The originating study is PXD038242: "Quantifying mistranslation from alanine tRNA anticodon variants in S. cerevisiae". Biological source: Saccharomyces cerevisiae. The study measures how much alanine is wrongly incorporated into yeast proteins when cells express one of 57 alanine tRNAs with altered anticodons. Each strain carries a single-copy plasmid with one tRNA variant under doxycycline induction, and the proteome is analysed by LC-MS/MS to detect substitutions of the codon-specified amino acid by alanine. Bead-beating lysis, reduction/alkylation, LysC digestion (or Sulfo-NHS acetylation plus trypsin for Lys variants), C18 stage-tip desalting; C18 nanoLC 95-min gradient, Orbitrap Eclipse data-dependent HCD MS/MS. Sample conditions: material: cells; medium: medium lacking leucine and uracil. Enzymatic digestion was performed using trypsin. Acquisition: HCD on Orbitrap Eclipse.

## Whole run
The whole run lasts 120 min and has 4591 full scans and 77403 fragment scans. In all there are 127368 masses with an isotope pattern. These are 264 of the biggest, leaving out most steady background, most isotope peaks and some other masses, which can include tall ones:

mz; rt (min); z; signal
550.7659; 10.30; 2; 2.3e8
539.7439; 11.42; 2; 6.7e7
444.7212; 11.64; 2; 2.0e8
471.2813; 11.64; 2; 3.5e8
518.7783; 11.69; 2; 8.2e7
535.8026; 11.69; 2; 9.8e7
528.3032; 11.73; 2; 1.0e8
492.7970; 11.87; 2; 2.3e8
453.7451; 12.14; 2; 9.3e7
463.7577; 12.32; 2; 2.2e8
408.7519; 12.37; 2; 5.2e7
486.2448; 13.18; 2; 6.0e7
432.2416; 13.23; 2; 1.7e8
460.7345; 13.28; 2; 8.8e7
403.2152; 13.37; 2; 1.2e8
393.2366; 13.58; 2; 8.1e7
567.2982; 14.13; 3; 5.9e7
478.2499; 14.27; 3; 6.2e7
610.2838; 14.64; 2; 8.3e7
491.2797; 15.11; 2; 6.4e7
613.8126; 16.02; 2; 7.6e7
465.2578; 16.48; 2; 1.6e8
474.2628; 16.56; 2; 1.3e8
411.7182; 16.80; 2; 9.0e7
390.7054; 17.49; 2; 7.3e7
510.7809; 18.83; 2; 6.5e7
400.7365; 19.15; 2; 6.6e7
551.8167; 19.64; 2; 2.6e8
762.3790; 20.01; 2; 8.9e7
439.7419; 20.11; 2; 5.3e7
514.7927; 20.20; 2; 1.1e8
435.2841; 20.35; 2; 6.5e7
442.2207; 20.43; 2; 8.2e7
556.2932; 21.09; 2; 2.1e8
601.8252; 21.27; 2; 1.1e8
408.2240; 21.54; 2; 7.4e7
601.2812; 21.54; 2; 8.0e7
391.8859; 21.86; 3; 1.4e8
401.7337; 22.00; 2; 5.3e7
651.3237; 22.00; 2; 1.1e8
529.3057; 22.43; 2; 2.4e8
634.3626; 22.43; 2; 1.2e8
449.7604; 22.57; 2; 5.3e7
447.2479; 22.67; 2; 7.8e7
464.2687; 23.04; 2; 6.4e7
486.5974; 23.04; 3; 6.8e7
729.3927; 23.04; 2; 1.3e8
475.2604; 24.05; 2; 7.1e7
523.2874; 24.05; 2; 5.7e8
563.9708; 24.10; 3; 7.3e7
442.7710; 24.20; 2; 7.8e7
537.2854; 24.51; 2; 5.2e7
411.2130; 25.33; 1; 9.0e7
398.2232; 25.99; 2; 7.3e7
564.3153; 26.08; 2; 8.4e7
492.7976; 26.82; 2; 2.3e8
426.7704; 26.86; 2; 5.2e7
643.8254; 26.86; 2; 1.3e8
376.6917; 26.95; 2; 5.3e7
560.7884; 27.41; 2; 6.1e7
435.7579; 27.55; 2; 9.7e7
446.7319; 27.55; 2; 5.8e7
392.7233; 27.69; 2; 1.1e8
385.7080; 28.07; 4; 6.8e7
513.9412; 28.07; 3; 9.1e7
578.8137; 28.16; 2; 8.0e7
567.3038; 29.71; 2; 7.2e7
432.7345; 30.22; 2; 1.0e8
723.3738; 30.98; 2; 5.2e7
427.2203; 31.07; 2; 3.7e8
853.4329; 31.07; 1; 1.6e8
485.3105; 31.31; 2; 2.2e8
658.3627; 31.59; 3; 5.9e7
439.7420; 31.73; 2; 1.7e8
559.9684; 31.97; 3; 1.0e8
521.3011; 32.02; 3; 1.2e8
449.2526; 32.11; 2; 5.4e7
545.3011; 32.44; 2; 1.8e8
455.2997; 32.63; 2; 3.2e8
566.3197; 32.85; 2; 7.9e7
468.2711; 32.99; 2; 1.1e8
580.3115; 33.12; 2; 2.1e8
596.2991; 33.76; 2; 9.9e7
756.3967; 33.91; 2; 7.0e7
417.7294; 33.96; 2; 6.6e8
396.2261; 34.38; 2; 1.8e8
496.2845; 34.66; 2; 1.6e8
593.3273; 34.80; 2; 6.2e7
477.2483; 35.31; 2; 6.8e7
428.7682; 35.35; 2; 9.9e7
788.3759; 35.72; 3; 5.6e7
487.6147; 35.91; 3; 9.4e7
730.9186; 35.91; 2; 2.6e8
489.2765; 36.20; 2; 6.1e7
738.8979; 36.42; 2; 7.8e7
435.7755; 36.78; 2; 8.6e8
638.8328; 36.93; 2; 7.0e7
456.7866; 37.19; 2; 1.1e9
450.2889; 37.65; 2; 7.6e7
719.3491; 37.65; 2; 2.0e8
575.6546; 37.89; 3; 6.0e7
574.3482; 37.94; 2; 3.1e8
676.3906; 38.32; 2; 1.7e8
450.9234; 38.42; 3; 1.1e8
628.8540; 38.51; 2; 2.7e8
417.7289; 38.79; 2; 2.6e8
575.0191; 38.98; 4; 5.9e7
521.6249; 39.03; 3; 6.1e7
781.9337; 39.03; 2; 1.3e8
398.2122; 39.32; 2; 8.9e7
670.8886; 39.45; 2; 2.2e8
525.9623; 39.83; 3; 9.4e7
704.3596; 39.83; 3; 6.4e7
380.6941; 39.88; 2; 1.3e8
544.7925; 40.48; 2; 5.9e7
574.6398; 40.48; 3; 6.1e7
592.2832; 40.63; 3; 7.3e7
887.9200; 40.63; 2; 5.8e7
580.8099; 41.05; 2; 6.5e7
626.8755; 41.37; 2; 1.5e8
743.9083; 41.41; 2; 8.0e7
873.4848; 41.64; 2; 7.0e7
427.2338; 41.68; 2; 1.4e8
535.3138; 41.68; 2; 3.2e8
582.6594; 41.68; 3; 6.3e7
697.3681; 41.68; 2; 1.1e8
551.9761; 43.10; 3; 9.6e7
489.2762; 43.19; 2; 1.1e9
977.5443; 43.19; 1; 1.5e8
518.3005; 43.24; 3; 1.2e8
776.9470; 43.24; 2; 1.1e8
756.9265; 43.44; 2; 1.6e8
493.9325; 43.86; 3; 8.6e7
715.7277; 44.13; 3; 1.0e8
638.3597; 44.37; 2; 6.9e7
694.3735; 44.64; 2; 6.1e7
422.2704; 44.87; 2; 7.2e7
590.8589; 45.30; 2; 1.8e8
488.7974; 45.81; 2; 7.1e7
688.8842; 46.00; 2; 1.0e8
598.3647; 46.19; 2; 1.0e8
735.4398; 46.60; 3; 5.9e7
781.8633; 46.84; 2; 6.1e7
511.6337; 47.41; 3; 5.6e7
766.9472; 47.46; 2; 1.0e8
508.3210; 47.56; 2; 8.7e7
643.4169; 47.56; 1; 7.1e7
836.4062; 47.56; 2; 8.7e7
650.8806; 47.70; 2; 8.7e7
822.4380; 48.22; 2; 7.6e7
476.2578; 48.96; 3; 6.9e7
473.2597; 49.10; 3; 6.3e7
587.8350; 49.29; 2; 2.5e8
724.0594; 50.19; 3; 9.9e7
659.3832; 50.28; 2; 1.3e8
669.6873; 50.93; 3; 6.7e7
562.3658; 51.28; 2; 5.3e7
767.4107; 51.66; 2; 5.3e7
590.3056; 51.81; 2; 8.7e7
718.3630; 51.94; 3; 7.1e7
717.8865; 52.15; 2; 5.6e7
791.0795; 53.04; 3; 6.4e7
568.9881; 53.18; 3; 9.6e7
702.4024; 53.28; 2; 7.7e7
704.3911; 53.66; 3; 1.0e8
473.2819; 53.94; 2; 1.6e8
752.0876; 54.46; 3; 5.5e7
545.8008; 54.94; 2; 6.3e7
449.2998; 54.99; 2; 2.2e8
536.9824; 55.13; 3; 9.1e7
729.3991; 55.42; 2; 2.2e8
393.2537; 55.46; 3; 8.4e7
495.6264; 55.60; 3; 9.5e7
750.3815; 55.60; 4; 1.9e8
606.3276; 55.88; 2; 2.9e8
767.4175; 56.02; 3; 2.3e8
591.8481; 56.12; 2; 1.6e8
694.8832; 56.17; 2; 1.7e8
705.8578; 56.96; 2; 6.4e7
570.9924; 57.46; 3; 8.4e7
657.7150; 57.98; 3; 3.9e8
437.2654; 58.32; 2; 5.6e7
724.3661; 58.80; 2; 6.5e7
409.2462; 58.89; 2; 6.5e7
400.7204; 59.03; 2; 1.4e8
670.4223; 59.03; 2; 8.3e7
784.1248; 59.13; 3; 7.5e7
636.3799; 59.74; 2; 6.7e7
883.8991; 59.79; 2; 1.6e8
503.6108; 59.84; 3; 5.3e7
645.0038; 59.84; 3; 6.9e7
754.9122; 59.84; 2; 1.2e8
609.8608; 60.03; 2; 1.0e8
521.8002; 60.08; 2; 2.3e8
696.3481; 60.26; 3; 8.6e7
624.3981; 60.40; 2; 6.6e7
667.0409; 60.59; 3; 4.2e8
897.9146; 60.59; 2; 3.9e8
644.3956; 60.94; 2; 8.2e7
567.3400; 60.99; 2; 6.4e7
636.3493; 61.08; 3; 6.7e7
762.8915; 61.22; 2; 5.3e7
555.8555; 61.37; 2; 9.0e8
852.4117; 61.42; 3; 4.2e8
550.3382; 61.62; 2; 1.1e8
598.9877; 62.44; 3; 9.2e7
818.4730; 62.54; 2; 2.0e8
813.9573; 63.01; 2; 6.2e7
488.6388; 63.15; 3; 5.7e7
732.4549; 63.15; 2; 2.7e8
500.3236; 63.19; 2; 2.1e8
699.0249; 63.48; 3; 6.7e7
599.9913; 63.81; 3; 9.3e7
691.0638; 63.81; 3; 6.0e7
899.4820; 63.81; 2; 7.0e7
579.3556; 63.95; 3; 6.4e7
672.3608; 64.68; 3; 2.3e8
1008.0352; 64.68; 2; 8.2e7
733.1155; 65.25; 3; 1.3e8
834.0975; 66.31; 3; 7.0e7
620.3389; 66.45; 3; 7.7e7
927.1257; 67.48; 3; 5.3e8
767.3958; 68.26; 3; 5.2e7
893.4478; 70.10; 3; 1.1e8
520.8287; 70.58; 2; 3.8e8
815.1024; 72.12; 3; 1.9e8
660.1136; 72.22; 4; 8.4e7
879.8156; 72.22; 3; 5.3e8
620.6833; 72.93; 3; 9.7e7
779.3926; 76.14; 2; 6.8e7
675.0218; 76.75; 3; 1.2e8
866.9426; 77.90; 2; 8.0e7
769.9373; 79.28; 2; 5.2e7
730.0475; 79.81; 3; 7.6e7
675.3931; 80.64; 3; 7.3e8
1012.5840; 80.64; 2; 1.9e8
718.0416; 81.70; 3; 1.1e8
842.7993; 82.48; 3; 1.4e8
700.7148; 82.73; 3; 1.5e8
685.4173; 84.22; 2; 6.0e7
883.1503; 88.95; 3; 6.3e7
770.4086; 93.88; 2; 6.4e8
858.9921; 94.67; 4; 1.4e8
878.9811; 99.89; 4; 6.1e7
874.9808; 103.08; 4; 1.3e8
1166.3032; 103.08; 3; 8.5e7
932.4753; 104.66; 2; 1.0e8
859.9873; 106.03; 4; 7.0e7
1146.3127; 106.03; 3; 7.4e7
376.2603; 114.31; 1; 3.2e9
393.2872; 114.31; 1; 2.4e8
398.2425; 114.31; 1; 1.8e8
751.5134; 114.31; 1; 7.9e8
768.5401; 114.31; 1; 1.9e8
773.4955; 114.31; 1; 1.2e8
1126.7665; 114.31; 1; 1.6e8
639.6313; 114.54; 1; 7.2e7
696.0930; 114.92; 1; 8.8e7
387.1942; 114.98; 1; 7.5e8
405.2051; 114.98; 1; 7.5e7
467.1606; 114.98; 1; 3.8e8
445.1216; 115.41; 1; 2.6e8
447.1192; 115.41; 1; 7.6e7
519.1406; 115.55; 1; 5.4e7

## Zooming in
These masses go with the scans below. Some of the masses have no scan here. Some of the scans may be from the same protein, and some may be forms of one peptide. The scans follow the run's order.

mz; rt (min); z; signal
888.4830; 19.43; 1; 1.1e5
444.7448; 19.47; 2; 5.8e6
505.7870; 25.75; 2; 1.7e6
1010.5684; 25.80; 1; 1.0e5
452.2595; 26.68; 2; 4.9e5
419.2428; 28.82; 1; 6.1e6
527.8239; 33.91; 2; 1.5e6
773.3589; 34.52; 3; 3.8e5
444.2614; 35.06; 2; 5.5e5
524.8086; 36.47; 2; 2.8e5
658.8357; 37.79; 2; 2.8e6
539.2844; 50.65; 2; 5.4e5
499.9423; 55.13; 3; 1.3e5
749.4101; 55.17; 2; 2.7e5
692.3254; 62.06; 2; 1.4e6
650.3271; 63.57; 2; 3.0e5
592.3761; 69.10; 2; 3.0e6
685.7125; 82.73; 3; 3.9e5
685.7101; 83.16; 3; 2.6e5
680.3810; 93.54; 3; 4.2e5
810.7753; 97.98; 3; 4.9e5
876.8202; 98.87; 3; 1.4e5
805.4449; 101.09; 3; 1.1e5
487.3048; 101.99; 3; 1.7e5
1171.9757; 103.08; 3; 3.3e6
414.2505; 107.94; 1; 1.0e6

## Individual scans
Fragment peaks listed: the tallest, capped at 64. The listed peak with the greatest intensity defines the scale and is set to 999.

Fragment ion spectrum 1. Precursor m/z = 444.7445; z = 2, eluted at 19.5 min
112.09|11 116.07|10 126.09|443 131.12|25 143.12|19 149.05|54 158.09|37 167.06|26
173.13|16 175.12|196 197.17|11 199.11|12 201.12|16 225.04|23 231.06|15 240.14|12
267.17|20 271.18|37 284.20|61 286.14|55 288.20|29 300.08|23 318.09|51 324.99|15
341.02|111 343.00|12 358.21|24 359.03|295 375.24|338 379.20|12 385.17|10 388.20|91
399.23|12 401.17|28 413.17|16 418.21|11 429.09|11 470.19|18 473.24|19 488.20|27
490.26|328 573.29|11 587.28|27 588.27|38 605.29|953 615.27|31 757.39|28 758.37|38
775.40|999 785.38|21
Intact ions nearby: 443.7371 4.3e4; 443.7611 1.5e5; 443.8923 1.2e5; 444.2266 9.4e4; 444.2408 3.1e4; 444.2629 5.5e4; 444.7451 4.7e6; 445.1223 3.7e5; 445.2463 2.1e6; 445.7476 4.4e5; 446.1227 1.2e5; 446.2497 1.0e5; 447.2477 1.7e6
Putative IDs:
#1 IK(ac)DDSLR | 0.98
Source protein: Protein phosphatase PP2A regulatory subunit A (TPD3, P31383)
Peak identities: 112.09 is immonium R-17, 126.09 is immonium K(ac)-17, 143.12 is immonium K(ac), 158.09 is y1-17, 173.13 is int(SL-28), 175.12 is y1, 201.12 is int(SL), 231.06 is int(DD), 267.17 is b2-17, 271.18 is y2-17, 284.20 is b2, 286.14 is int(K(ac)D), 288.20 is y2, 300.08 is int(DDS-18), 318.09 is int(DDS), 358.21 is y3-17, 375.24 is y3, 379.20 is y6-18^2, 388.20 is y6^2, 399.23 is b3, 401.17 is int(K(ac)DD), 473.24 is y4-17, 488.20 is int(K(ac)DDS), 490.26 is y4, 587.28 is y5-18, 588.27 is y5-17, 605.29 is y5, 757.39 is y6-18, 758.37 is y6-17, 775.40 is y6

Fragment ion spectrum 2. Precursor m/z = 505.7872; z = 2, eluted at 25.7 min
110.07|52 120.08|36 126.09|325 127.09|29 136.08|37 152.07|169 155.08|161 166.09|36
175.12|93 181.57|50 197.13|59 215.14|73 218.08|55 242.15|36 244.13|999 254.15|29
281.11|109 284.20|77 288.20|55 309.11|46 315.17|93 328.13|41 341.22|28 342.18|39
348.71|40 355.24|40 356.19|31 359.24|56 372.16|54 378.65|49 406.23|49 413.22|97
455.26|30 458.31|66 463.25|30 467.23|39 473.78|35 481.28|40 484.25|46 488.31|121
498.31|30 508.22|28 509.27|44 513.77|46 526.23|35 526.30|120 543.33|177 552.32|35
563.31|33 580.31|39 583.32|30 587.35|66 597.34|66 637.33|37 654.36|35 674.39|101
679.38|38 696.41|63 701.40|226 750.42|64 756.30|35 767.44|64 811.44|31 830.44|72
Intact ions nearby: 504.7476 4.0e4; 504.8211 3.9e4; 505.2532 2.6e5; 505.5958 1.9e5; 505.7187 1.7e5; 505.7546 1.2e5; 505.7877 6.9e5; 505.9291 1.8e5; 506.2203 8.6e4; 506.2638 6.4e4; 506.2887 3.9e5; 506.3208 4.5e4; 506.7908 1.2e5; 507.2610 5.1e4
Putative IDs:
#1 LK(ac)GNAK(ac)APGA | 0.85
#2 none of these | 0.15
Source protein: Clathrin light chain (CLC1, P17891)
Peak identities: 126.09 is immonium K(ac)-17, 244.13 is y3, 284.20 is b2, 315.17 is y4, 341.22 is b3, 342.18 is int(K(ac)GN), 348.71 is b6^2, 356.19 is int(NAK(ac)), 413.22 is int(K(ac)GNA), 455.26 is b4, 498.31 is a5, 509.27 is b5-17, 526.30 is b5, 679.38 is b6-17, 696.41 is b6, 750.42 is b7-17, 767.44 is b7

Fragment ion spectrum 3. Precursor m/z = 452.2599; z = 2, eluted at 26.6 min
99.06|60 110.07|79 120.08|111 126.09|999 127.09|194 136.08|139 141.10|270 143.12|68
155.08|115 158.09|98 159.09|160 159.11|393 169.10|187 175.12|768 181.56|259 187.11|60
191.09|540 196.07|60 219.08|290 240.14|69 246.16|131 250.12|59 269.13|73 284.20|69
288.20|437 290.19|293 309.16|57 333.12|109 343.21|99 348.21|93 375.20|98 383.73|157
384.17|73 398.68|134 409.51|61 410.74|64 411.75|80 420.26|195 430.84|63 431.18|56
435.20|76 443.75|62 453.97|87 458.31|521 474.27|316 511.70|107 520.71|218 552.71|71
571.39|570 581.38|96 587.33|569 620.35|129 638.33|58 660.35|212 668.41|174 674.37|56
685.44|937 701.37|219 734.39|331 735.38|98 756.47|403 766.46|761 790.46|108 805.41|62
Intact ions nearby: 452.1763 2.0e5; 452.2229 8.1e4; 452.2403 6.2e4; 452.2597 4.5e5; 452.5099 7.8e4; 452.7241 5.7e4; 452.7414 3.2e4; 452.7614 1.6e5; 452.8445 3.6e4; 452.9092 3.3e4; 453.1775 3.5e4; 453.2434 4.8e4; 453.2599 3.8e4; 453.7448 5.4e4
Putative IDs:
#1 M(ox)ANLK(ac)IR | 0.99
Source protein: Partitioning protein REP1 (REP1, P03871)
Peak identities: 126.09 is immonium K(ac)-17, 143.12 is immonium K(ac), 155.08 is b2-64, 158.09 is y1-17, 175.12 is y1, 191.09 is a2, 219.08 is b2, 269.13 is b3-64, 288.20 is y2, 333.12 is b3, 420.26 is p-64^2, 443.75 is p-17^2, 458.31 is y3, 571.39 is y4, 668.41 is y5-17, 685.44 is y5, 756.47 is y6

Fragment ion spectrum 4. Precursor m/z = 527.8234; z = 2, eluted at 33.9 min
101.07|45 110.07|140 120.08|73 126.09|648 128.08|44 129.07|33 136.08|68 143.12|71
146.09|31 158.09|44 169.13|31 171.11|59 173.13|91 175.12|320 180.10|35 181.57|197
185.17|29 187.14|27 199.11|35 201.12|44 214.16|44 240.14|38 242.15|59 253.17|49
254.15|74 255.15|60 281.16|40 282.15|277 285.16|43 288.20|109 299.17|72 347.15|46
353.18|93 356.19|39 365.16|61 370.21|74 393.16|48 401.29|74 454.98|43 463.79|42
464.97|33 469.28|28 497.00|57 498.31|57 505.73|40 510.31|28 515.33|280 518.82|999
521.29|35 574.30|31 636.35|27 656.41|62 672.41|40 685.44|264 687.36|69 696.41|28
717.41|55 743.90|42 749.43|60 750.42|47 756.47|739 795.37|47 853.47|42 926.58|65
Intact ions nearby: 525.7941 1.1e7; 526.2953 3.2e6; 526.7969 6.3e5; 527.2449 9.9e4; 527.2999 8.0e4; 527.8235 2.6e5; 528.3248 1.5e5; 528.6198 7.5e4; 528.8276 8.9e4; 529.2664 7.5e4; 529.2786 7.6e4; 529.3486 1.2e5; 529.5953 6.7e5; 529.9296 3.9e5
Putative IDs:
#1 QK(ac)AK(ac)NLLR | 0.90
Source protein: Protein FMP25, mitochondrial (FMP25, Q08023)
Peak identities: 101.07 is a1, 126.09 is immonium K(ac)-17, 143.12 is immonium K(ac), 158.09 is y1-17, 175.12 is y1, 214.16 is int(K(ac)A-28), 242.15 is int(K(ac)A), 281.16 is b2-18, 282.15 is b2-17, 285.16 is int(K(ac)N), 288.20 is y2, 299.17 is b2, 353.18 is b3-17, 356.19 is int(AK(ac)N), 370.21 is b3, 401.29 is y3, 463.79 is y7^2, 469.28 is int(AK(ac)NL), 498.31 is y4-17, 515.33 is y4, 518.82 is p-18^2, 636.35 is b5-18, 685.44 is y5, 749.43 is b6-18, 750.42 is b6-17, 756.47 is y6, 926.58 is y7

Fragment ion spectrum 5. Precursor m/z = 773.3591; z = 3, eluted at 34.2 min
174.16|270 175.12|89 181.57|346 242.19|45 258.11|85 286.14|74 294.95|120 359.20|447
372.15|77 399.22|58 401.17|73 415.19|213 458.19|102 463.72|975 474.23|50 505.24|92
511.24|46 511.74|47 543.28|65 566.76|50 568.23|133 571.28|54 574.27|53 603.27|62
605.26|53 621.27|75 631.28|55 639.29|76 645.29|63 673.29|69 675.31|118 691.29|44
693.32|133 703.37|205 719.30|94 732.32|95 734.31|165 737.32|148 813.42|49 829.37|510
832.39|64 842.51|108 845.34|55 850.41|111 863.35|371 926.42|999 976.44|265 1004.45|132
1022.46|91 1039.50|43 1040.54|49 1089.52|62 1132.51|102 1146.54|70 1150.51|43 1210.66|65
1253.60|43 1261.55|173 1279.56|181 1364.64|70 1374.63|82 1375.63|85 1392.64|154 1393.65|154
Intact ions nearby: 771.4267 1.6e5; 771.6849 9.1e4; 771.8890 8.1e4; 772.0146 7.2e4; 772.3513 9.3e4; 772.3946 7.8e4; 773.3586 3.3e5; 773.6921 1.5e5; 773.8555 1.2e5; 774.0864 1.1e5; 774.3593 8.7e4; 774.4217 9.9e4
Putative IDs:
#1 EQDK(ac)GHIGDQELPPEEDPSR | 0.99
Source protein: Partitioning protein REP1 (REP1, P03871)
Peak identities: 175.12 is y1, 258.11 is b2, 359.20 is y3, 415.19 is y7^2, 463.72 is y8^2, 474.23 is y4, 511.74 is y9-17^2, 566.76 is b10-18^2, 568.23 is int(PPEED), 603.27 is y5, 631.28 is b11-18^2, 732.32 is y6, 737.32 is b6, 829.37 is y7, 832.39 is b7-18, 850.41 is b7, 926.42 is y8, 1004.45 is b9-18, 1022.46 is b9, 1039.50 is y9, 1132.51 is b10-18, 1150.51 is b10, 1261.55 is b11-18, 1279.56 is b11, 1364.64 is a12, 1374.63 is b12-18, 1375.63 is b12-18 13C, 1392.64 is b12, 1393.65 is b12 13C
Likely also present: LGDDGLIENNNTDR [z=2] - 286.14 is b3, 401.17 is b4, 458.19 is b5, 505.24 is y4, 571.28 is b6

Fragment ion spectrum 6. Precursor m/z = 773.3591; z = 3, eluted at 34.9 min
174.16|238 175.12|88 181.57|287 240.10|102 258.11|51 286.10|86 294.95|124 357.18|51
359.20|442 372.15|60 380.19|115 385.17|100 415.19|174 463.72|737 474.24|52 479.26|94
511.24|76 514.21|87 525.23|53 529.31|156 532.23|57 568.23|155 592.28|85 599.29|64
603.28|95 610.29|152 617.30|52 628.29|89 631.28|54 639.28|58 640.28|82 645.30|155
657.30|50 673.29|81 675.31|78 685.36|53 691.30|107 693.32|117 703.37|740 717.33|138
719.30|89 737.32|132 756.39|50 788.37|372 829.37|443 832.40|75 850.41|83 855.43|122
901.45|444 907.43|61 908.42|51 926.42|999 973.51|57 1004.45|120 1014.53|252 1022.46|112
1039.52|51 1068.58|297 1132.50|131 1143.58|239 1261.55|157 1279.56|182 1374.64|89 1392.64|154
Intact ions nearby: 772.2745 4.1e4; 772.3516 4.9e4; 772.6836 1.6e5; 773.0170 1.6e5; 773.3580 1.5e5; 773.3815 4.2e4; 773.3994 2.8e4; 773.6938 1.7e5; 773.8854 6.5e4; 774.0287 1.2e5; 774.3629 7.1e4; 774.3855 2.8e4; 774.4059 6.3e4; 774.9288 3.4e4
Same precursor as scan 5. Recurring here: scan 5's b12, y1, y3, y7, y7^2, y8, y8^2 and y9.
Putative IDs:
#1 EQDK(ac)GHIGDQELPPEEDPSR | 0.99
Source protein: Partitioning protein REP1 (REP1, P03871)
Peak identities: 175.12 is y1, 240.10 is b2-18, 258.11 is b2, 359.20 is y3, 415.19 is y7^2, 463.72 is y8^2, 525.23 is b4-18, 568.23 is int(PPEED), 631.28 is b11-18^2, 640.28 is b11^2, 737.32 is b6, 829.37 is y7, 832.40 is b7-18, 850.41 is b7, 907.43 is b8, 908.42 is y8-18, 926.42 is y8, 1004.45 is b9-18, 1022.46 is b9, 1039.52 is y9, 1132.50 is b10-18, 1261.55 is b11-18, 1279.56 is b11, 1374.64 is b12-18, 1392.64 is b12

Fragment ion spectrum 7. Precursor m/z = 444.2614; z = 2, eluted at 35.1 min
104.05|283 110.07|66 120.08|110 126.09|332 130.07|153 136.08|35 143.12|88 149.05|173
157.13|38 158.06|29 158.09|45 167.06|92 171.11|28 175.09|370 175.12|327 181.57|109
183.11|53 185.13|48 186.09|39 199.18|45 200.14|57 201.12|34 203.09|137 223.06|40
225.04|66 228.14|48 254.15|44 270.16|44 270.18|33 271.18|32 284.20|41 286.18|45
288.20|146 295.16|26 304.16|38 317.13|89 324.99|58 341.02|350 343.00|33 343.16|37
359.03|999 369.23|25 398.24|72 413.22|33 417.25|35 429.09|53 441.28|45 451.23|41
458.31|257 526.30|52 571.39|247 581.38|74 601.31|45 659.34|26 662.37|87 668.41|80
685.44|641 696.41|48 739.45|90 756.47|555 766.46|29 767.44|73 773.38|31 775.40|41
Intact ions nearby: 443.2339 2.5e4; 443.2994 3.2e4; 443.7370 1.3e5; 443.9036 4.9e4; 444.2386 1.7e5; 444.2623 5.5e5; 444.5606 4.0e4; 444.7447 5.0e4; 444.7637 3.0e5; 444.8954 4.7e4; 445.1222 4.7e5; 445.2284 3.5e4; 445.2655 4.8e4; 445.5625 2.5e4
Relative to scan 3, this peptide measures about 16.00 Da lighter. Shared peaks include scan 3's y1, y2, y3, y4, y5 and y6. Shifted by that mass: that scan's b2 to 203.09, b3 to 317.13.
Putative IDs:
#1 MANLK(ac)IR | 0.99
Source protein: Partitioning protein REP1 (REP1, P03871)
Peak identities: 104.05 is immonium M, 126.09 is immonium K(ac)-17, 143.12 is immonium K(ac), 158.09 is y1-17, 175.09 is a2, 175.12 is y1, 186.09 is int(AN), 200.14 is int(NL-28), 203.09 is b2, 228.14 is int(NL), 271.18 is y2-17, 284.20 is int(LK(ac)), 288.20 is y2, 317.13 is b3, 398.24 is int(NLK(ac)), 441.28 is y3-17, 458.31 is y3, 571.39 is y4, 668.41 is y5-17, 685.44 is y5, 739.45 is y6-17, 756.47 is y6

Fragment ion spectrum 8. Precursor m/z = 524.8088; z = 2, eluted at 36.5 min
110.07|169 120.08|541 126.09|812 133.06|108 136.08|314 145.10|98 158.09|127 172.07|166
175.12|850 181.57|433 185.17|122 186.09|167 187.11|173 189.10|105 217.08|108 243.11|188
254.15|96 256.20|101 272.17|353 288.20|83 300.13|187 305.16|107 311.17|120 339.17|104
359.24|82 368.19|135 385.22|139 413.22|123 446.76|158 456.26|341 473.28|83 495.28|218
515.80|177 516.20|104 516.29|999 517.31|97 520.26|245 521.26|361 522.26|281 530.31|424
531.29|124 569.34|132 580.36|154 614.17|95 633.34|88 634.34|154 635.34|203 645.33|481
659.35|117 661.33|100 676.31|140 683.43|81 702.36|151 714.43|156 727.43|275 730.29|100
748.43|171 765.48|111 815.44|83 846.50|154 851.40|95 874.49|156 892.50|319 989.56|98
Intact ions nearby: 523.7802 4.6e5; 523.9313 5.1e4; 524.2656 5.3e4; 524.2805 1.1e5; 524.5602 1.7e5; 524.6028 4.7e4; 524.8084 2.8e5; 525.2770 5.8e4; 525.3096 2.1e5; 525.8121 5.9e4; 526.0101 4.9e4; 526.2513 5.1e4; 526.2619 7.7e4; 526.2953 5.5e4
Putative IDs:
#1 RPK(ac)GVFFR | 0.99
Source protein: Partitioning protein REP1 (REP1, P03871)
Peak identities: 120.08 is immonium F, 126.09 is immonium K(ac)-17, 158.09 is y1-17, 175.12 is y1, 305.16 is y2-17, 446.76 is y7^2, 515.80 is p-18^2, 516.29 is p-17^2, 580.36 is b5, 727.43 is b6, 846.50 is a7, 874.49 is b7, 892.50 is y7

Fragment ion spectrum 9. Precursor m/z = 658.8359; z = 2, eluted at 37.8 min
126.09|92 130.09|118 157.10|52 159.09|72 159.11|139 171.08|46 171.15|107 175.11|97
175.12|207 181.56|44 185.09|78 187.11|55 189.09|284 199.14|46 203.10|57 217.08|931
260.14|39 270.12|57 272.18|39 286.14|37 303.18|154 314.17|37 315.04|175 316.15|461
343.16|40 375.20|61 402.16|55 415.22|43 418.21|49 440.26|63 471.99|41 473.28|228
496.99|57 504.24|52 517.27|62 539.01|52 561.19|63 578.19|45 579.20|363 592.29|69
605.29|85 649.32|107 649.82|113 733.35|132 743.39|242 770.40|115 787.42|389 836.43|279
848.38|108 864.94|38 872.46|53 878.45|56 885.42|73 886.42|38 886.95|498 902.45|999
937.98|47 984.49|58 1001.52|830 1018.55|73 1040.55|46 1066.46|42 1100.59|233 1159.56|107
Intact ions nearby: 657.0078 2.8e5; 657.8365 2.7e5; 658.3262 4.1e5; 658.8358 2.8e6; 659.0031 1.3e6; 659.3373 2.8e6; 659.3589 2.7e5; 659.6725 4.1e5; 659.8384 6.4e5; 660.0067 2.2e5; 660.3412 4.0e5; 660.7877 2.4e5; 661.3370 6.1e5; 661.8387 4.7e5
Putative IDs:
#1 SEVVDQWK(ac)QR | 0.99
Source protein: Clathrin light chain (CLC1, P17891)
Peak identities: 126.09 is immonium K(ac)-17, 159.09 is immonium W, 171.15 is int(VV-28), 175.12 is y1, 189.09 is a2, 199.14 is int(VV), 217.08 is b2, 303.18 is y2, 314.17 is int(VVD), 316.15 is b3, 343.16 is int(VDQ), 415.22 is b4, 473.28 is y3, 770.40 is y5-17, 787.42 is y5, 885.42 is y6-17, 902.45 is y6, 984.49 is y7-17, 1001.52 is y7, 1100.59 is y8

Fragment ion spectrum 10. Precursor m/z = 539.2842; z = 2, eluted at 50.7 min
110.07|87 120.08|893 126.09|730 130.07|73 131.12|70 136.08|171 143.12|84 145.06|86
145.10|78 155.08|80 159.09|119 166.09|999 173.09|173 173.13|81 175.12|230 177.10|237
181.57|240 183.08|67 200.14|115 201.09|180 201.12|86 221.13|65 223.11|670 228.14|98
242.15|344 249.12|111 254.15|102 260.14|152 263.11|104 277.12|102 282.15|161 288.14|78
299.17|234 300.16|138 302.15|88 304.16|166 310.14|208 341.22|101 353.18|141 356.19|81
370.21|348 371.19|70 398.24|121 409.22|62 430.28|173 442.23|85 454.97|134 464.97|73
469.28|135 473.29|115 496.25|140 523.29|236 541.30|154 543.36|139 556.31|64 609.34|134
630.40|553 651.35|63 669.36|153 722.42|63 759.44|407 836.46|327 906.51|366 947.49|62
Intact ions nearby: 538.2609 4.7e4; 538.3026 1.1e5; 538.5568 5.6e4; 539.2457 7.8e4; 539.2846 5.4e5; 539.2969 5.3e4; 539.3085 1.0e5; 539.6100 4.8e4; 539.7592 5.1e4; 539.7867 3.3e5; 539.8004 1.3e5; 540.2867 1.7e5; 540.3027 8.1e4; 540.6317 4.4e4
Putative IDs:
#1 EAVAK(ac)QVSGF | 0.99
Source protein: Protein phosphatase PP2A regulatory subunit A (TPD3, P31383)
Peak identities: 120.08 is immonium F, 126.09 is immonium K(ac)-17, 143.12 is immonium K(ac), 166.09 is y1, 173.09 is a2, 183.08 is b2-18, 201.09 is b2, 223.11 is y2, 242.15 is int(AVA), 282.15 is b3-18, 300.16 is b3, 310.14 is y3, 341.22 is int(VAK(ac)), 353.18 is b4-18, 370.21 is int(AK(ac)Q), 371.19 is b4, 398.24 is int(K(ac)QV), 469.28 is int(VAK(ac)Q), 523.29 is b5-18, 541.30 is b5, 651.35 is b6-18, 669.36 is b6

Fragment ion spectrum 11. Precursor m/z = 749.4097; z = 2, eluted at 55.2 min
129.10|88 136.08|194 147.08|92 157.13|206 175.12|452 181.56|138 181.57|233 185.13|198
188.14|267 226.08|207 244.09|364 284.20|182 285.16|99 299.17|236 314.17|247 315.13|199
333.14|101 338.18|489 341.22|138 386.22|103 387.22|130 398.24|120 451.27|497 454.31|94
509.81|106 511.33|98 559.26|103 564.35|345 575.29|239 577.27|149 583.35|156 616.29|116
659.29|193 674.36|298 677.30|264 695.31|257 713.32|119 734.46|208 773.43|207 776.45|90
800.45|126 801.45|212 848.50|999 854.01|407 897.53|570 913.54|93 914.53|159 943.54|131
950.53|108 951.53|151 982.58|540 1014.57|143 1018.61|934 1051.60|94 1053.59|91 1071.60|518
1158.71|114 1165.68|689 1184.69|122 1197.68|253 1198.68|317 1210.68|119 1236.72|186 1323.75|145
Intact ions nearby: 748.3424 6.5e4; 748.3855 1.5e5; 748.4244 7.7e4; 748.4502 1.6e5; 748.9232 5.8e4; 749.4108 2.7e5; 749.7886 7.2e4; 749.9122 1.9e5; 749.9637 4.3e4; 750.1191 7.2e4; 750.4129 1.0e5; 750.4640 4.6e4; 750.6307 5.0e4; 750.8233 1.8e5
Putative IDs:
#1 SSSAFK(ac)NK(ac)IIYR | 0.90
Source protein: Probable metalloreductase AIM14 (AIM14, P53109)
Peak identities: 136.08 is immonium Y, 147.08 is a2, 175.12 is y1, 244.09 is b3-18, 284.20 is int(K(ac)I), 285.16 is int(K(ac)N), 315.13 is b4-18, 333.14 is b4, 338.18 is y2, 398.24 is int(NK(ac)I), 451.27 is y3, 509.81 is y7^2, 511.33 is int(NK(ac)II), 564.35 is y4, 583.35 is y8^2, 734.46 is y5, 848.50 is y6, 1018.61 is y7, 1165.68 is y8, 1236.72 is y9, 1323.75 is y10

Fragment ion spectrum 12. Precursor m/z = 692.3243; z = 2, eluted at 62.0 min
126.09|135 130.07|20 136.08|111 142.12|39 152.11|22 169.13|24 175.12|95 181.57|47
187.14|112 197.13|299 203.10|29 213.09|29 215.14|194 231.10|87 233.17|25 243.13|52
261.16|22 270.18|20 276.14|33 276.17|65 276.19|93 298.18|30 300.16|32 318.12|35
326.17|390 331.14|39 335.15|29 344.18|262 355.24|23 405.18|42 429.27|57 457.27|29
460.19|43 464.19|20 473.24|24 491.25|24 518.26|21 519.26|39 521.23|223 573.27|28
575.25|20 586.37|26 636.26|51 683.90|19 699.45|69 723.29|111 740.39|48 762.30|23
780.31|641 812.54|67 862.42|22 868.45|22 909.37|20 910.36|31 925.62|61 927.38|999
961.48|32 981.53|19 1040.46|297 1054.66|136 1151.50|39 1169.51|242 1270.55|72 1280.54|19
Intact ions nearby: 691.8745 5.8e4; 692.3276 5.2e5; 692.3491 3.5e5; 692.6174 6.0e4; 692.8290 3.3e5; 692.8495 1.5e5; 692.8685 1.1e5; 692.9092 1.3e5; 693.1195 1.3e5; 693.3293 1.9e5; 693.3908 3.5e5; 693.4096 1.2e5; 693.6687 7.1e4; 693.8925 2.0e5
Putative IDs:
#1 LTEIFGSDWC(cam)R | 0.99
Source protein: Protein phosphatase PP2A regulatory subunit A (TPD3, P31383)
Peak identities: 175.12 is y1, 187.14 is a2, 197.13 is b2-18, 203.10 is int(TE-28), 213.09 is int(TE-18), 215.14 is b2, 231.10 is int(TE), 233.17 is int(IF-28), 243.13 is int(EI), 261.16 is int(IF), 318.12 is y2-17, 326.17 is b3-18, 335.15 is y2, 344.18 is b3, 429.27 is a4, 457.27 is b4, 464.19 is y7^2, 491.25 is int(TEIF), 521.23 is y3, 636.26 is y4, 723.29 is y5, 762.30 is y6-18, 780.31 is y6, 909.37 is y7-18, 910.36 is y7-17, 927.38 is y7, 1040.46 is y8, 1151.50 is y9-18, 1169.51 is y9, 1270.55 is y10

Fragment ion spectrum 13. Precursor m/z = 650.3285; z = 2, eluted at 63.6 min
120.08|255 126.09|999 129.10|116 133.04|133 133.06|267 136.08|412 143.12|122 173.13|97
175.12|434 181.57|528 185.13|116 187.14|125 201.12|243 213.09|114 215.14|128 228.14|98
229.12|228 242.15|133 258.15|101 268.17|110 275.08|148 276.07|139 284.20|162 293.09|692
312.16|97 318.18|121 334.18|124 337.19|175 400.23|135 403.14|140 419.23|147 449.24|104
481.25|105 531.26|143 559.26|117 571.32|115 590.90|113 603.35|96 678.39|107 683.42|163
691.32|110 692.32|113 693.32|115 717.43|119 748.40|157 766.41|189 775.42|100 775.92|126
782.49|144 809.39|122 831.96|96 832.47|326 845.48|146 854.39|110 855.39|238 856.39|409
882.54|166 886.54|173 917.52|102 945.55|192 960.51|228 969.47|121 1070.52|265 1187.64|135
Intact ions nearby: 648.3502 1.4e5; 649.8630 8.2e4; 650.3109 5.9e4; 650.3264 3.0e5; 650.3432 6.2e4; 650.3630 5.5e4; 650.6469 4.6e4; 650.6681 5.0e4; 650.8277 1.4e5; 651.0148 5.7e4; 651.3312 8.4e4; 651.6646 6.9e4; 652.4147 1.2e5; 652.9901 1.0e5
Putative IDs:
#1 LATFK(ac)YLQC(cam)N | 0.99
Source protein: Probable 1,3-beta-glucanosyltransferase GAS3 (GAS3, Q03655)
Peak identities: 120.08 is immonium F, 126.09 is immonium K(ac)-17, 133.04 is immonium C(cam), 133.06 is y1, 136.08 is immonium Y, 143.12 is immonium K(ac), 185.13 is b2, 268.17 is b3-18, 275.08 is y2-18, 276.07 is y2-17, 293.09 is y2, 403.14 is y3-18, 419.23 is int(TFK(ac)), 481.25 is int(FK(ac)Y), 603.35 is b5, 748.40 is b6-18, 766.41 is b6

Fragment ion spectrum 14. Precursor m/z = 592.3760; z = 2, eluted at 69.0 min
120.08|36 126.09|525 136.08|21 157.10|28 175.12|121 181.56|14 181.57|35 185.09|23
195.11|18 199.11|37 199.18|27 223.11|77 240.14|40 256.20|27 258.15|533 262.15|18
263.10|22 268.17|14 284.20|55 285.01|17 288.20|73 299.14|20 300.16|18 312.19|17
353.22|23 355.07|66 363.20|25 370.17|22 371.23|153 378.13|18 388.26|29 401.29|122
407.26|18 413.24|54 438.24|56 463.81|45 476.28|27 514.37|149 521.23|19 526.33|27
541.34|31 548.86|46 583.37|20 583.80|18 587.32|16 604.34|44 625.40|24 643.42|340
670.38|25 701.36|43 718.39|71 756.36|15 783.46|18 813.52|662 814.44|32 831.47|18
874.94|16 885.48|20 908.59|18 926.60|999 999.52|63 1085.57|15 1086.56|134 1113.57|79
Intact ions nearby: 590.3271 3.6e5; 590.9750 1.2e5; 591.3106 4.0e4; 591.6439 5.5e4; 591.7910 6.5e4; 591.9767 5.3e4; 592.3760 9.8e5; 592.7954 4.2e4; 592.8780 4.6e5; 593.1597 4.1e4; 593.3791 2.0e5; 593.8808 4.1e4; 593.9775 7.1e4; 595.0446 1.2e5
Putative IDs:
#1 SK(ac)LK(ac)EILLR | 0.90
Source protein: Clathrin light chain (CLC1, P17891)
Peak identities: 126.09 is immonium K(ac)-17, 175.12 is y1, 240.14 is b2-18, 256.20 is int(K(ac)L-28), 258.15 is b2, 284.20 is int(K(ac)L), 288.20 is y2, 300.16 is int(K(ac)E), 353.22 is b3-18, 371.23 is b3, 401.29 is y3, 407.26 is y6^2, 413.24 is int(LK(ac)E), 463.81 is y7^2, 514.37 is y4, 526.33 is int(LK(ac)EI), 541.34 is b4, 548.86 is y8^2, 583.37 is p-18^2, 625.40 is y5-18, 643.42 is y5, 670.38 is b5, 783.46 is b6, 813.52 is y6, 908.59 is y7-18, 926.60 is y7

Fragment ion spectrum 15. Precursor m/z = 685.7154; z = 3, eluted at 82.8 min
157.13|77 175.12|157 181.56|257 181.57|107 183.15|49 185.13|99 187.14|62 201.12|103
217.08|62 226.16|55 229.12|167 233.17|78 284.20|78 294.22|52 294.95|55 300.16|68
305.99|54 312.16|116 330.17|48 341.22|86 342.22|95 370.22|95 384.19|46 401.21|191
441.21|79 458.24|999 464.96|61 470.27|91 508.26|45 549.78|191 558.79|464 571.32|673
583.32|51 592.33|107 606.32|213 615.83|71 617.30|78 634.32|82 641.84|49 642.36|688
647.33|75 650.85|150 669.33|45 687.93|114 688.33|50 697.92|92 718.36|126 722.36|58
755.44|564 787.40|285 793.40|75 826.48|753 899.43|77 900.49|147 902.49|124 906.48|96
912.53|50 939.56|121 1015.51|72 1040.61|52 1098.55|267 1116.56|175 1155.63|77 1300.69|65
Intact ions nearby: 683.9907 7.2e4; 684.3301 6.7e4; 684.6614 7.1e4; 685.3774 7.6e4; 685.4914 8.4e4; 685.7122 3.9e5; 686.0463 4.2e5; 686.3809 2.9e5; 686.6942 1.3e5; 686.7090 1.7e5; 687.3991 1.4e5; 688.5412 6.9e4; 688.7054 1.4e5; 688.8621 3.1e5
Putative IDs:
#1 VEAM(ox)K(ac)K(ac)LDTIALALGPER | 0.85
#2 none of these | 0.15
Source protein: Protein phosphatase PP2A regulatory subunit A (TPD3, P31383)
Peak identities: 157.13 is int(IA-28), 175.12 is y1, 185.13 is int(IA), 201.12 is a2, 217.08 is int(DT), 229.12 is b2, 284.20 is int(K(ac)L), 300.16 is b3, 312.16 is int(LDT-18), 330.17 is int(LDT), 341.22 is int(K(ac)K(ac)), 384.19 is y3-17, 401.21 is y3, 441.21 is y4-17, 458.24 is y4, 508.26 is b8^2, 549.78 is b9-18^2, 558.79 is b9^2, 571.32 is y5, 606.32 is b10-18^2, 617.30 is b5, 641.84 is b11-18^2, 642.36 is y6, 650.85 is b11^2, 755.44 is y7, 787.40 is b6, 826.48 is y8, 900.49 is b7, 939.56 is y9, 1015.51 is b8, 1040.61 is y10, 1098.55 is b9-18, 1116.56 is b9, 1155.63 is y11, 1300.69 is b11

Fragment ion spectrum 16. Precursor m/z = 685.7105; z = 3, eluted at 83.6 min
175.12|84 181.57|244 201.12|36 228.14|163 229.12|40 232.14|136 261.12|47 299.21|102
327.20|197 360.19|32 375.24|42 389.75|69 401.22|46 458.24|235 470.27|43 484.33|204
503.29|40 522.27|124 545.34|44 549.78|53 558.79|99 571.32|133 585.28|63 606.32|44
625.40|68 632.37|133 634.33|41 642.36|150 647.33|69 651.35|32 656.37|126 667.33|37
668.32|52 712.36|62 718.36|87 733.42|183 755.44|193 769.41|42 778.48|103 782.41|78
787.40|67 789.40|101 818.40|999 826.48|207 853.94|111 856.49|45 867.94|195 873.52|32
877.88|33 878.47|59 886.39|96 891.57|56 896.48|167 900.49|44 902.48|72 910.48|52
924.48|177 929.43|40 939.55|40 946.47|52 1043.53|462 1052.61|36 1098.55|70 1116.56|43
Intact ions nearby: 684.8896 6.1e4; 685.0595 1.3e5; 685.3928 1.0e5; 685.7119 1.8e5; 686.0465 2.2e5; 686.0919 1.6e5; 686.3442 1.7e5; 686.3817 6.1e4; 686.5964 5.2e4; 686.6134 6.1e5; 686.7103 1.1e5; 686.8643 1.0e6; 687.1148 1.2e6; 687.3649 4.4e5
Same precursor as scan 15. Recurring here: scan 15's b9^2, y1, y3, y4, y5, y6, y7 and y8.
Putative IDs:
#1 VEAM(ox)K(ac)K(ac)LDTIALALGPER | 0.85
#2 none of these | 0.15
Source protein: Protein phosphatase PP2A regulatory subunit A (TPD3, P31383)
Peak identities: 175.12 is y1, 201.12 is a2, 229.12 is b2, 401.22 is y3, 458.24 is y4, 549.78 is b9-18^2, 558.79 is b9^2, 571.32 is y5, 606.32 is b10-18^2, 642.36 is y6, 755.44 is y7, 787.40 is b6, 826.48 is y8, 900.49 is b7, 1098.55 is b9-18, 1116.56 is b9

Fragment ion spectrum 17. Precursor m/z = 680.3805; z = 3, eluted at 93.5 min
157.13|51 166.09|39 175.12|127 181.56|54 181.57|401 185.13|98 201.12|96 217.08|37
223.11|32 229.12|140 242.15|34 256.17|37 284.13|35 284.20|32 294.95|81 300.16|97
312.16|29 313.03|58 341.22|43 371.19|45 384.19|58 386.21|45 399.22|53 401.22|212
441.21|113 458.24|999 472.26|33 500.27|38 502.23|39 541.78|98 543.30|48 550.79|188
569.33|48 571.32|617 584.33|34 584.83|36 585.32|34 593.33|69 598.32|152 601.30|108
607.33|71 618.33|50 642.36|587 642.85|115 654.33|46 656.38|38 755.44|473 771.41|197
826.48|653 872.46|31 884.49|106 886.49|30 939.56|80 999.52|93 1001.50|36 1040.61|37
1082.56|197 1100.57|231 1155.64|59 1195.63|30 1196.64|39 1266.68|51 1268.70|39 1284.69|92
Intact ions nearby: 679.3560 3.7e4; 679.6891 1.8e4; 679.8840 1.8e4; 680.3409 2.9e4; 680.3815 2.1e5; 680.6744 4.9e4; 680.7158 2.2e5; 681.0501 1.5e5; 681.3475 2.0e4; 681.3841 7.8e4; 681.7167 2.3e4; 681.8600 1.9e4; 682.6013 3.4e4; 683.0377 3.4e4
Against scan 16, the neutral mass is about 15.99 Da lighter. Recurring here: that scan's b2, y1, y3, y4, y5, y6, y7 and y8. Shifted by that mass, divided by the ion's charge: that scan's b6 to 771.41, b7 to 884.49, b9 to 1100.57, b9^2 to 550.79.
Putative IDs:
#1 VEAMK(ac)K(ac)LDTIALALGPER | 0.80
#2 none of these | 0.20
Source protein: Protein phosphatase PP2A regulatory subunit A (TPD3, P31383), if the peptide is right
Peak identities: 157.13 is int(IA-28), 175.12 is y1, 185.13 is int(IA), 201.12 is a2, 217.08 is int(DT), 229.12 is b2, 242.15 is int(ALG), 256.17 is int(ALA), 284.13 is int(GPE), 284.20 is int(K(ac)L), 300.16 is b3, 341.22 is int(K(ac)K(ac)), 384.19 is y3-17, 386.21 is b6^2, 399.22 is int(K(ac)LD), 401.22 is y3, 441.21 is y4-17, 458.24 is y4, 472.26 is int(MK(ac)K(ac)), 500.27 is int(K(ac)LDT), 502.23 is int(EAMK(ac)), 541.78 is b9-18^2, 543.30 is int(AMK(ac)K(ac)), 550.79 is b9^2, 569.33 is int(K(ac)K(ac)LD), 571.32 is y5, 598.32 is b10-18^2, 601.30 is b5, 607.33 is b10^2, 642.36 is y6, 642.85 is b11^2, 755.44 is y7, 771.41 is b6, 826.48 is y8, 884.49 is b7, 939.56 is y9, 999.52 is b8, 1040.61 is y10, 1082.56 is b9-18, 1100.57 is b9, 1155.64 is y11, 1195.63 is b10-18, 1196.64 is b10-18 13C, 1266.68 is b11-18, 1284.69 is b11

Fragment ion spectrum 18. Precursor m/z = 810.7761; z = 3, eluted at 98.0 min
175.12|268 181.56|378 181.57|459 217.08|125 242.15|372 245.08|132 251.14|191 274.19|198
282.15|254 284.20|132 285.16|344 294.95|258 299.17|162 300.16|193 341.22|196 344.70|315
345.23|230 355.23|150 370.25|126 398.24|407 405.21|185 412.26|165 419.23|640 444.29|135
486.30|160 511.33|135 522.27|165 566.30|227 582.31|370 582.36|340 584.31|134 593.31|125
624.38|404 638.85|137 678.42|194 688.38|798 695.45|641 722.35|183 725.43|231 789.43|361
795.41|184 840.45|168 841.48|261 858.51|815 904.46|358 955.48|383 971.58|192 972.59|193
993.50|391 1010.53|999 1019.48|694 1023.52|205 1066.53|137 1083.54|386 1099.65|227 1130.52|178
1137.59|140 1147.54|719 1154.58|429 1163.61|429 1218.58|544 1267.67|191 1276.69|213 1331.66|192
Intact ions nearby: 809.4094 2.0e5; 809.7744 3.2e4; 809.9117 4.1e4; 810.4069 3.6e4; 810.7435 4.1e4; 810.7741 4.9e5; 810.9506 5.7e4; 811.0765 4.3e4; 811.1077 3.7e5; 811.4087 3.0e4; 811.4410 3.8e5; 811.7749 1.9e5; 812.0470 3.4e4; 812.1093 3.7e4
Putative IDs:
#1 K(ac)NILALYLQLAQDDTPM(ox)VK(ac)R | 0.90
Source protein: Protein phosphatase PP2A regulatory subunit A (TPD3, P31383)
Peak identities: 175.12 is y1, 217.08 is int(DT), 242.15 is int(LQ), 285.16 is b2, 341.22 is int(NIL), 344.70 is y5^2, 345.23 is y2, 355.23 is int(LQL), 370.25 is a3, 398.24 is b3, 405.21 is int(YLQ), 412.26 is int(NILA), 444.29 is y3, 486.30 is b8^2, 511.33 is b4, 582.36 is b5, 624.38 is y5-64, 678.42 is b6-17, 688.38 is y5, 695.45 is b6, 725.43 is y6-64, 789.43 is y6, 840.45 is y7-64, 841.48 is b7-17, 858.51 is b7, 904.46 is y7, 955.48 is y8-64, 1019.48 is y8, 1083.54 is y9-64, 1099.65 is b9, 1130.52 is y9-17, 1147.54 is y9, 1154.58 is y10-64, 1218.58 is y10, 1267.67 is y11-64, 1331.66 is y11

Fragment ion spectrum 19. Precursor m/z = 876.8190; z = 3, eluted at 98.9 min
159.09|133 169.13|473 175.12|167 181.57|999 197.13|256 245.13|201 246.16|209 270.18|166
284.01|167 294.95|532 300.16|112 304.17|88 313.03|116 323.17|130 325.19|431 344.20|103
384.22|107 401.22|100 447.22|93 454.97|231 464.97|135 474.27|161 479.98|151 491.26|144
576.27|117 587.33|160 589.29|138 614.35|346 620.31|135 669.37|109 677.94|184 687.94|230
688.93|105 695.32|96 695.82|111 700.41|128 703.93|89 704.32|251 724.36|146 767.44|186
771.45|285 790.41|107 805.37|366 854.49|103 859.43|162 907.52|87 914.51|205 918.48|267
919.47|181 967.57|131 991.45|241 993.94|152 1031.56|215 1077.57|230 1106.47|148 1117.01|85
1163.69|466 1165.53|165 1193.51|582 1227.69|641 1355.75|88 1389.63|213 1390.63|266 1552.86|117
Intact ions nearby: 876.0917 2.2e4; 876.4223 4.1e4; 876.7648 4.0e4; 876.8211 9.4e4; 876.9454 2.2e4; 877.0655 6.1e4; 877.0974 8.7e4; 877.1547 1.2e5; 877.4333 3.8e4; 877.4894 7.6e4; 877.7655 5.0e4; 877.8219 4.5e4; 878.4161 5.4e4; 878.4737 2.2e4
Putative IDs:
#1 VK(ac)LQQQFYPVQPVLM(ox)AINNIAR | 0.95
Source protein: RNA-binding protein SRO9 (SRO9, P25567)
Peak identities: 175.12 is y1, 246.16 is y2, 270.18 is b2, 325.19 is int(PVQ), 384.22 is b6^2, 587.33 is y5, 614.35 is y11^2, 700.41 is y6, 767.44 is b6, 771.45 is y7, 854.49 is y8-64, 914.51 is b7, 918.48 is y8, 967.57 is y9-64, 1031.56 is y9, 1077.57 is b8, 1163.69 is y11-64, 1227.69 is y11, 1355.75 is y12

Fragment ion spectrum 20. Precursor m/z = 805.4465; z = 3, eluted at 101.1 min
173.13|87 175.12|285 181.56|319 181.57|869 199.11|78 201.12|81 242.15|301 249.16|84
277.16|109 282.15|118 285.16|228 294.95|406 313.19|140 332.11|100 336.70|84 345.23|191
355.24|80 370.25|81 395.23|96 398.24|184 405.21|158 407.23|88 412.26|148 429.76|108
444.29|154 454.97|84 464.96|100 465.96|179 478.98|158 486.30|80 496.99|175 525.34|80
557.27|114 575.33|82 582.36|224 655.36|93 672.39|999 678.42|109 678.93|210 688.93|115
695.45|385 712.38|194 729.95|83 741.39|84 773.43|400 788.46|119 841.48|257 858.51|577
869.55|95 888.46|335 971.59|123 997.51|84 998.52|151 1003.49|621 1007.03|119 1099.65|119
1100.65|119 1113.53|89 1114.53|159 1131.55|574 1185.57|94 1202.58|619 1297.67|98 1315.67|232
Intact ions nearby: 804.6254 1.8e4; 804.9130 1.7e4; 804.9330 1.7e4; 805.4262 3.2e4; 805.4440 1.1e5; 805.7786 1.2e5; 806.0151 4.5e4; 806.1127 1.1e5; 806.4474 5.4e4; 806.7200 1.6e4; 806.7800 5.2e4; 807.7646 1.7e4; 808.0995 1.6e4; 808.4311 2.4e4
Relative to scan 18, the neutral mass is about 15.99 Da lighter. Recurring here: scan 18's b5, b6, b7, b8^2, b9, y1, y2 and y3. Shifted by that mass, divided by the ion's charge: that scan's y5 to 672.39, y5^2 to 336.70, y6 to 773.43, y7 to 888.46, y8 to 1003.49.
Putative IDs:
#1 K(ac)NILALYLQLAQDDTPMVK(ac)R | 0.90
Source protein: Protein phosphatase PP2A regulatory subunit A (TPD3, P31383)
Peak identities: 175.12 is y1, 199.11 is int(TP), 242.15 is int(LQ), 249.16 is int(LY-28), 277.16 is int(LY), 285.16 is b2, 313.19 is int(QLA), 332.11 is int(DDT), 336.70 is y5^2, 345.23 is y2, 355.24 is int(LQL), 370.25 is a3, 398.24 is b3, 405.21 is int(YLQ), 412.26 is int(NILA), 429.76 is b7^2, 444.29 is y3, 486.30 is b8^2, 557.27 is y9-18^2, 575.33 is y4, 582.36 is b5, 655.36 is y5-17, 672.39 is y5, 678.42 is b6-17, 695.45 is b6, 773.43 is y6, 841.48 is b7-17, 858.51 is b7, 888.46 is y7, 971.59 is b8, 1003.49 is y8, 1099.65 is b9, 1100.65 is b9 13C, 1113.53 is y9-18, 1114.53 is y9-17, 1131.55 is y9, 1202.58 is y10, 1297.67 is y11-18, 1315.67 is y11

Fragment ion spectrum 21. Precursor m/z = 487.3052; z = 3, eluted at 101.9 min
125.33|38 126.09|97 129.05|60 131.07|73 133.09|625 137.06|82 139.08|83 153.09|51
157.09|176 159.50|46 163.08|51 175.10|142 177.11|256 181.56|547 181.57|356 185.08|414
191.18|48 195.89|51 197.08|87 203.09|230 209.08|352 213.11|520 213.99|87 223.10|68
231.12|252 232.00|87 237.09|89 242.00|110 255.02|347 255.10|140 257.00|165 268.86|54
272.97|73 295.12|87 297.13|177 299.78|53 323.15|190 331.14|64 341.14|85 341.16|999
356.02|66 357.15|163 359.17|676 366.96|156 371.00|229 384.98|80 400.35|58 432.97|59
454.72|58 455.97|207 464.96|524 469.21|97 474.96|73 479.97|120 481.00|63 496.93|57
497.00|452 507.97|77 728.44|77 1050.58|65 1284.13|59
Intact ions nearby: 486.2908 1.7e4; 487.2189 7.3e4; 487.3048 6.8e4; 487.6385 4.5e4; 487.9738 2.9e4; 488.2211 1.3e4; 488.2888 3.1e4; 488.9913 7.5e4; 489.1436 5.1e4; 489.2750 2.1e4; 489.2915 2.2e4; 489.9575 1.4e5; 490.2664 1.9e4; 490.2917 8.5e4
Putative IDs: no peptide assigned

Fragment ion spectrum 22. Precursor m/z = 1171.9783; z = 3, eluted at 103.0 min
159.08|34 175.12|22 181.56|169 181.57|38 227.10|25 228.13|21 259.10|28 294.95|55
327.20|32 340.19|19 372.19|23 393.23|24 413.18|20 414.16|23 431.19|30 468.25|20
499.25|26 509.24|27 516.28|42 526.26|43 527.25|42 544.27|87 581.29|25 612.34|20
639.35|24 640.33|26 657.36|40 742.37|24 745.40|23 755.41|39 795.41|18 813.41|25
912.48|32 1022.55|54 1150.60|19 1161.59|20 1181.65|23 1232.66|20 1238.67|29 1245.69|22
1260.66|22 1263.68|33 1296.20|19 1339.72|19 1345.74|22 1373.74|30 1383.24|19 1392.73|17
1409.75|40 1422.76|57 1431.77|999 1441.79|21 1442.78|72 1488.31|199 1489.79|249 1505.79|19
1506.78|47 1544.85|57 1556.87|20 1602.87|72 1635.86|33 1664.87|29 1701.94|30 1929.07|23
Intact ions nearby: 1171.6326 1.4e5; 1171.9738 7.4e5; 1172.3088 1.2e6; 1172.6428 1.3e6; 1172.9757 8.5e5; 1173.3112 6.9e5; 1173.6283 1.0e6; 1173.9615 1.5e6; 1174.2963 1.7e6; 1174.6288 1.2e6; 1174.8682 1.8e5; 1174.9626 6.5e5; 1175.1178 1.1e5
Putative IDs: unassigned

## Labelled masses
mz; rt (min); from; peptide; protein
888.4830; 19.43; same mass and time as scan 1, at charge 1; IK(ac)DDSLR; TPD3
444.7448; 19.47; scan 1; IK(ac)DDSLR; TPD3
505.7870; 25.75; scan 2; LK(ac)GNAK(ac)APGA; CLC1
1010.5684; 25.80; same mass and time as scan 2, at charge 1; LK(ac)GNAK(ac)APGA; CLC1
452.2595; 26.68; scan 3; M(ox)ANLK(ac)IR; REP1
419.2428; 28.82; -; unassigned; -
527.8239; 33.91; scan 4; QK(ac)AK(ac)NLLR; FMP25
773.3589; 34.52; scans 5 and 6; EQDK(ac)GHIGDQELPPEEDPSR; REP1
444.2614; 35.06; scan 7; MANLK(ac)IR; REP1
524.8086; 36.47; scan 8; RPK(ac)GVFFR; REP1
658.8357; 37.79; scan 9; SEVVDQWK(ac)QR; CLC1
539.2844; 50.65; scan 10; EAVAK(ac)QVSGF; TPD3
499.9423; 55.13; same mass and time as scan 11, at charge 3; SSSAFK(ac)NK(ac)IIYR; AIM14
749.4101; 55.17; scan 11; SSSAFK(ac)NK(ac)IIYR; AIM14
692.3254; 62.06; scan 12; LTEIFGSDWC(cam)R; TPD3
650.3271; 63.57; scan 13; LATFK(ac)YLQC(cam)N; GAS3
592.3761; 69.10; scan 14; SK(ac)LK(ac)EILLR; CLC1
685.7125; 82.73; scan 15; VEAM(ox)K(ac)K(ac)LDTIALALGPER; TPD3
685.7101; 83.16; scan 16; VEAM(ox)K(ac)K(ac)LDTIALALGPER; TPD3
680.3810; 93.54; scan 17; VEAMK(ac)K(ac)LDTIALALGPER (uncertain); TPD3, if the peptide is right
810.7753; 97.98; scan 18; K(ac)NILALYLQLAQDDTPM(ox)VK(ac)R; TPD3
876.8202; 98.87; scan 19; VK(ac)LQQQFYPVQPVLM(ox)AINNIAR; SRO9
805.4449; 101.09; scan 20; K(ac)NILALYLQLAQDDTPMVK(ac)R; TPD3
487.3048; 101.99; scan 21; unassigned; -
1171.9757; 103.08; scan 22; unassigned; -
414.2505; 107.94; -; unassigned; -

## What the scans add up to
- Scans 1, 10, 12, 15, 16, 18 and 20: 5 peptides of Protein phosphatase PP2A regulatory subunit A (TPD3, P31383). These scans cover residues 55-72, 185-211, 338-347 and 504-514 of its 635 residues. Scan 17 may belong here too.
- Scans 2, 9 and 14: 3 peptides of Clathrin light chain (CLC1, P17891). These scans cover residues 118-127 and 215-233 of its 233 residues.
- Scans 3, 5, 6, 7 and 8: 3 peptides of Partitioning protein REP1 (REP1, P03871). These scans cover residues 129-136, 209-228 and 286-292 of its 373 residues.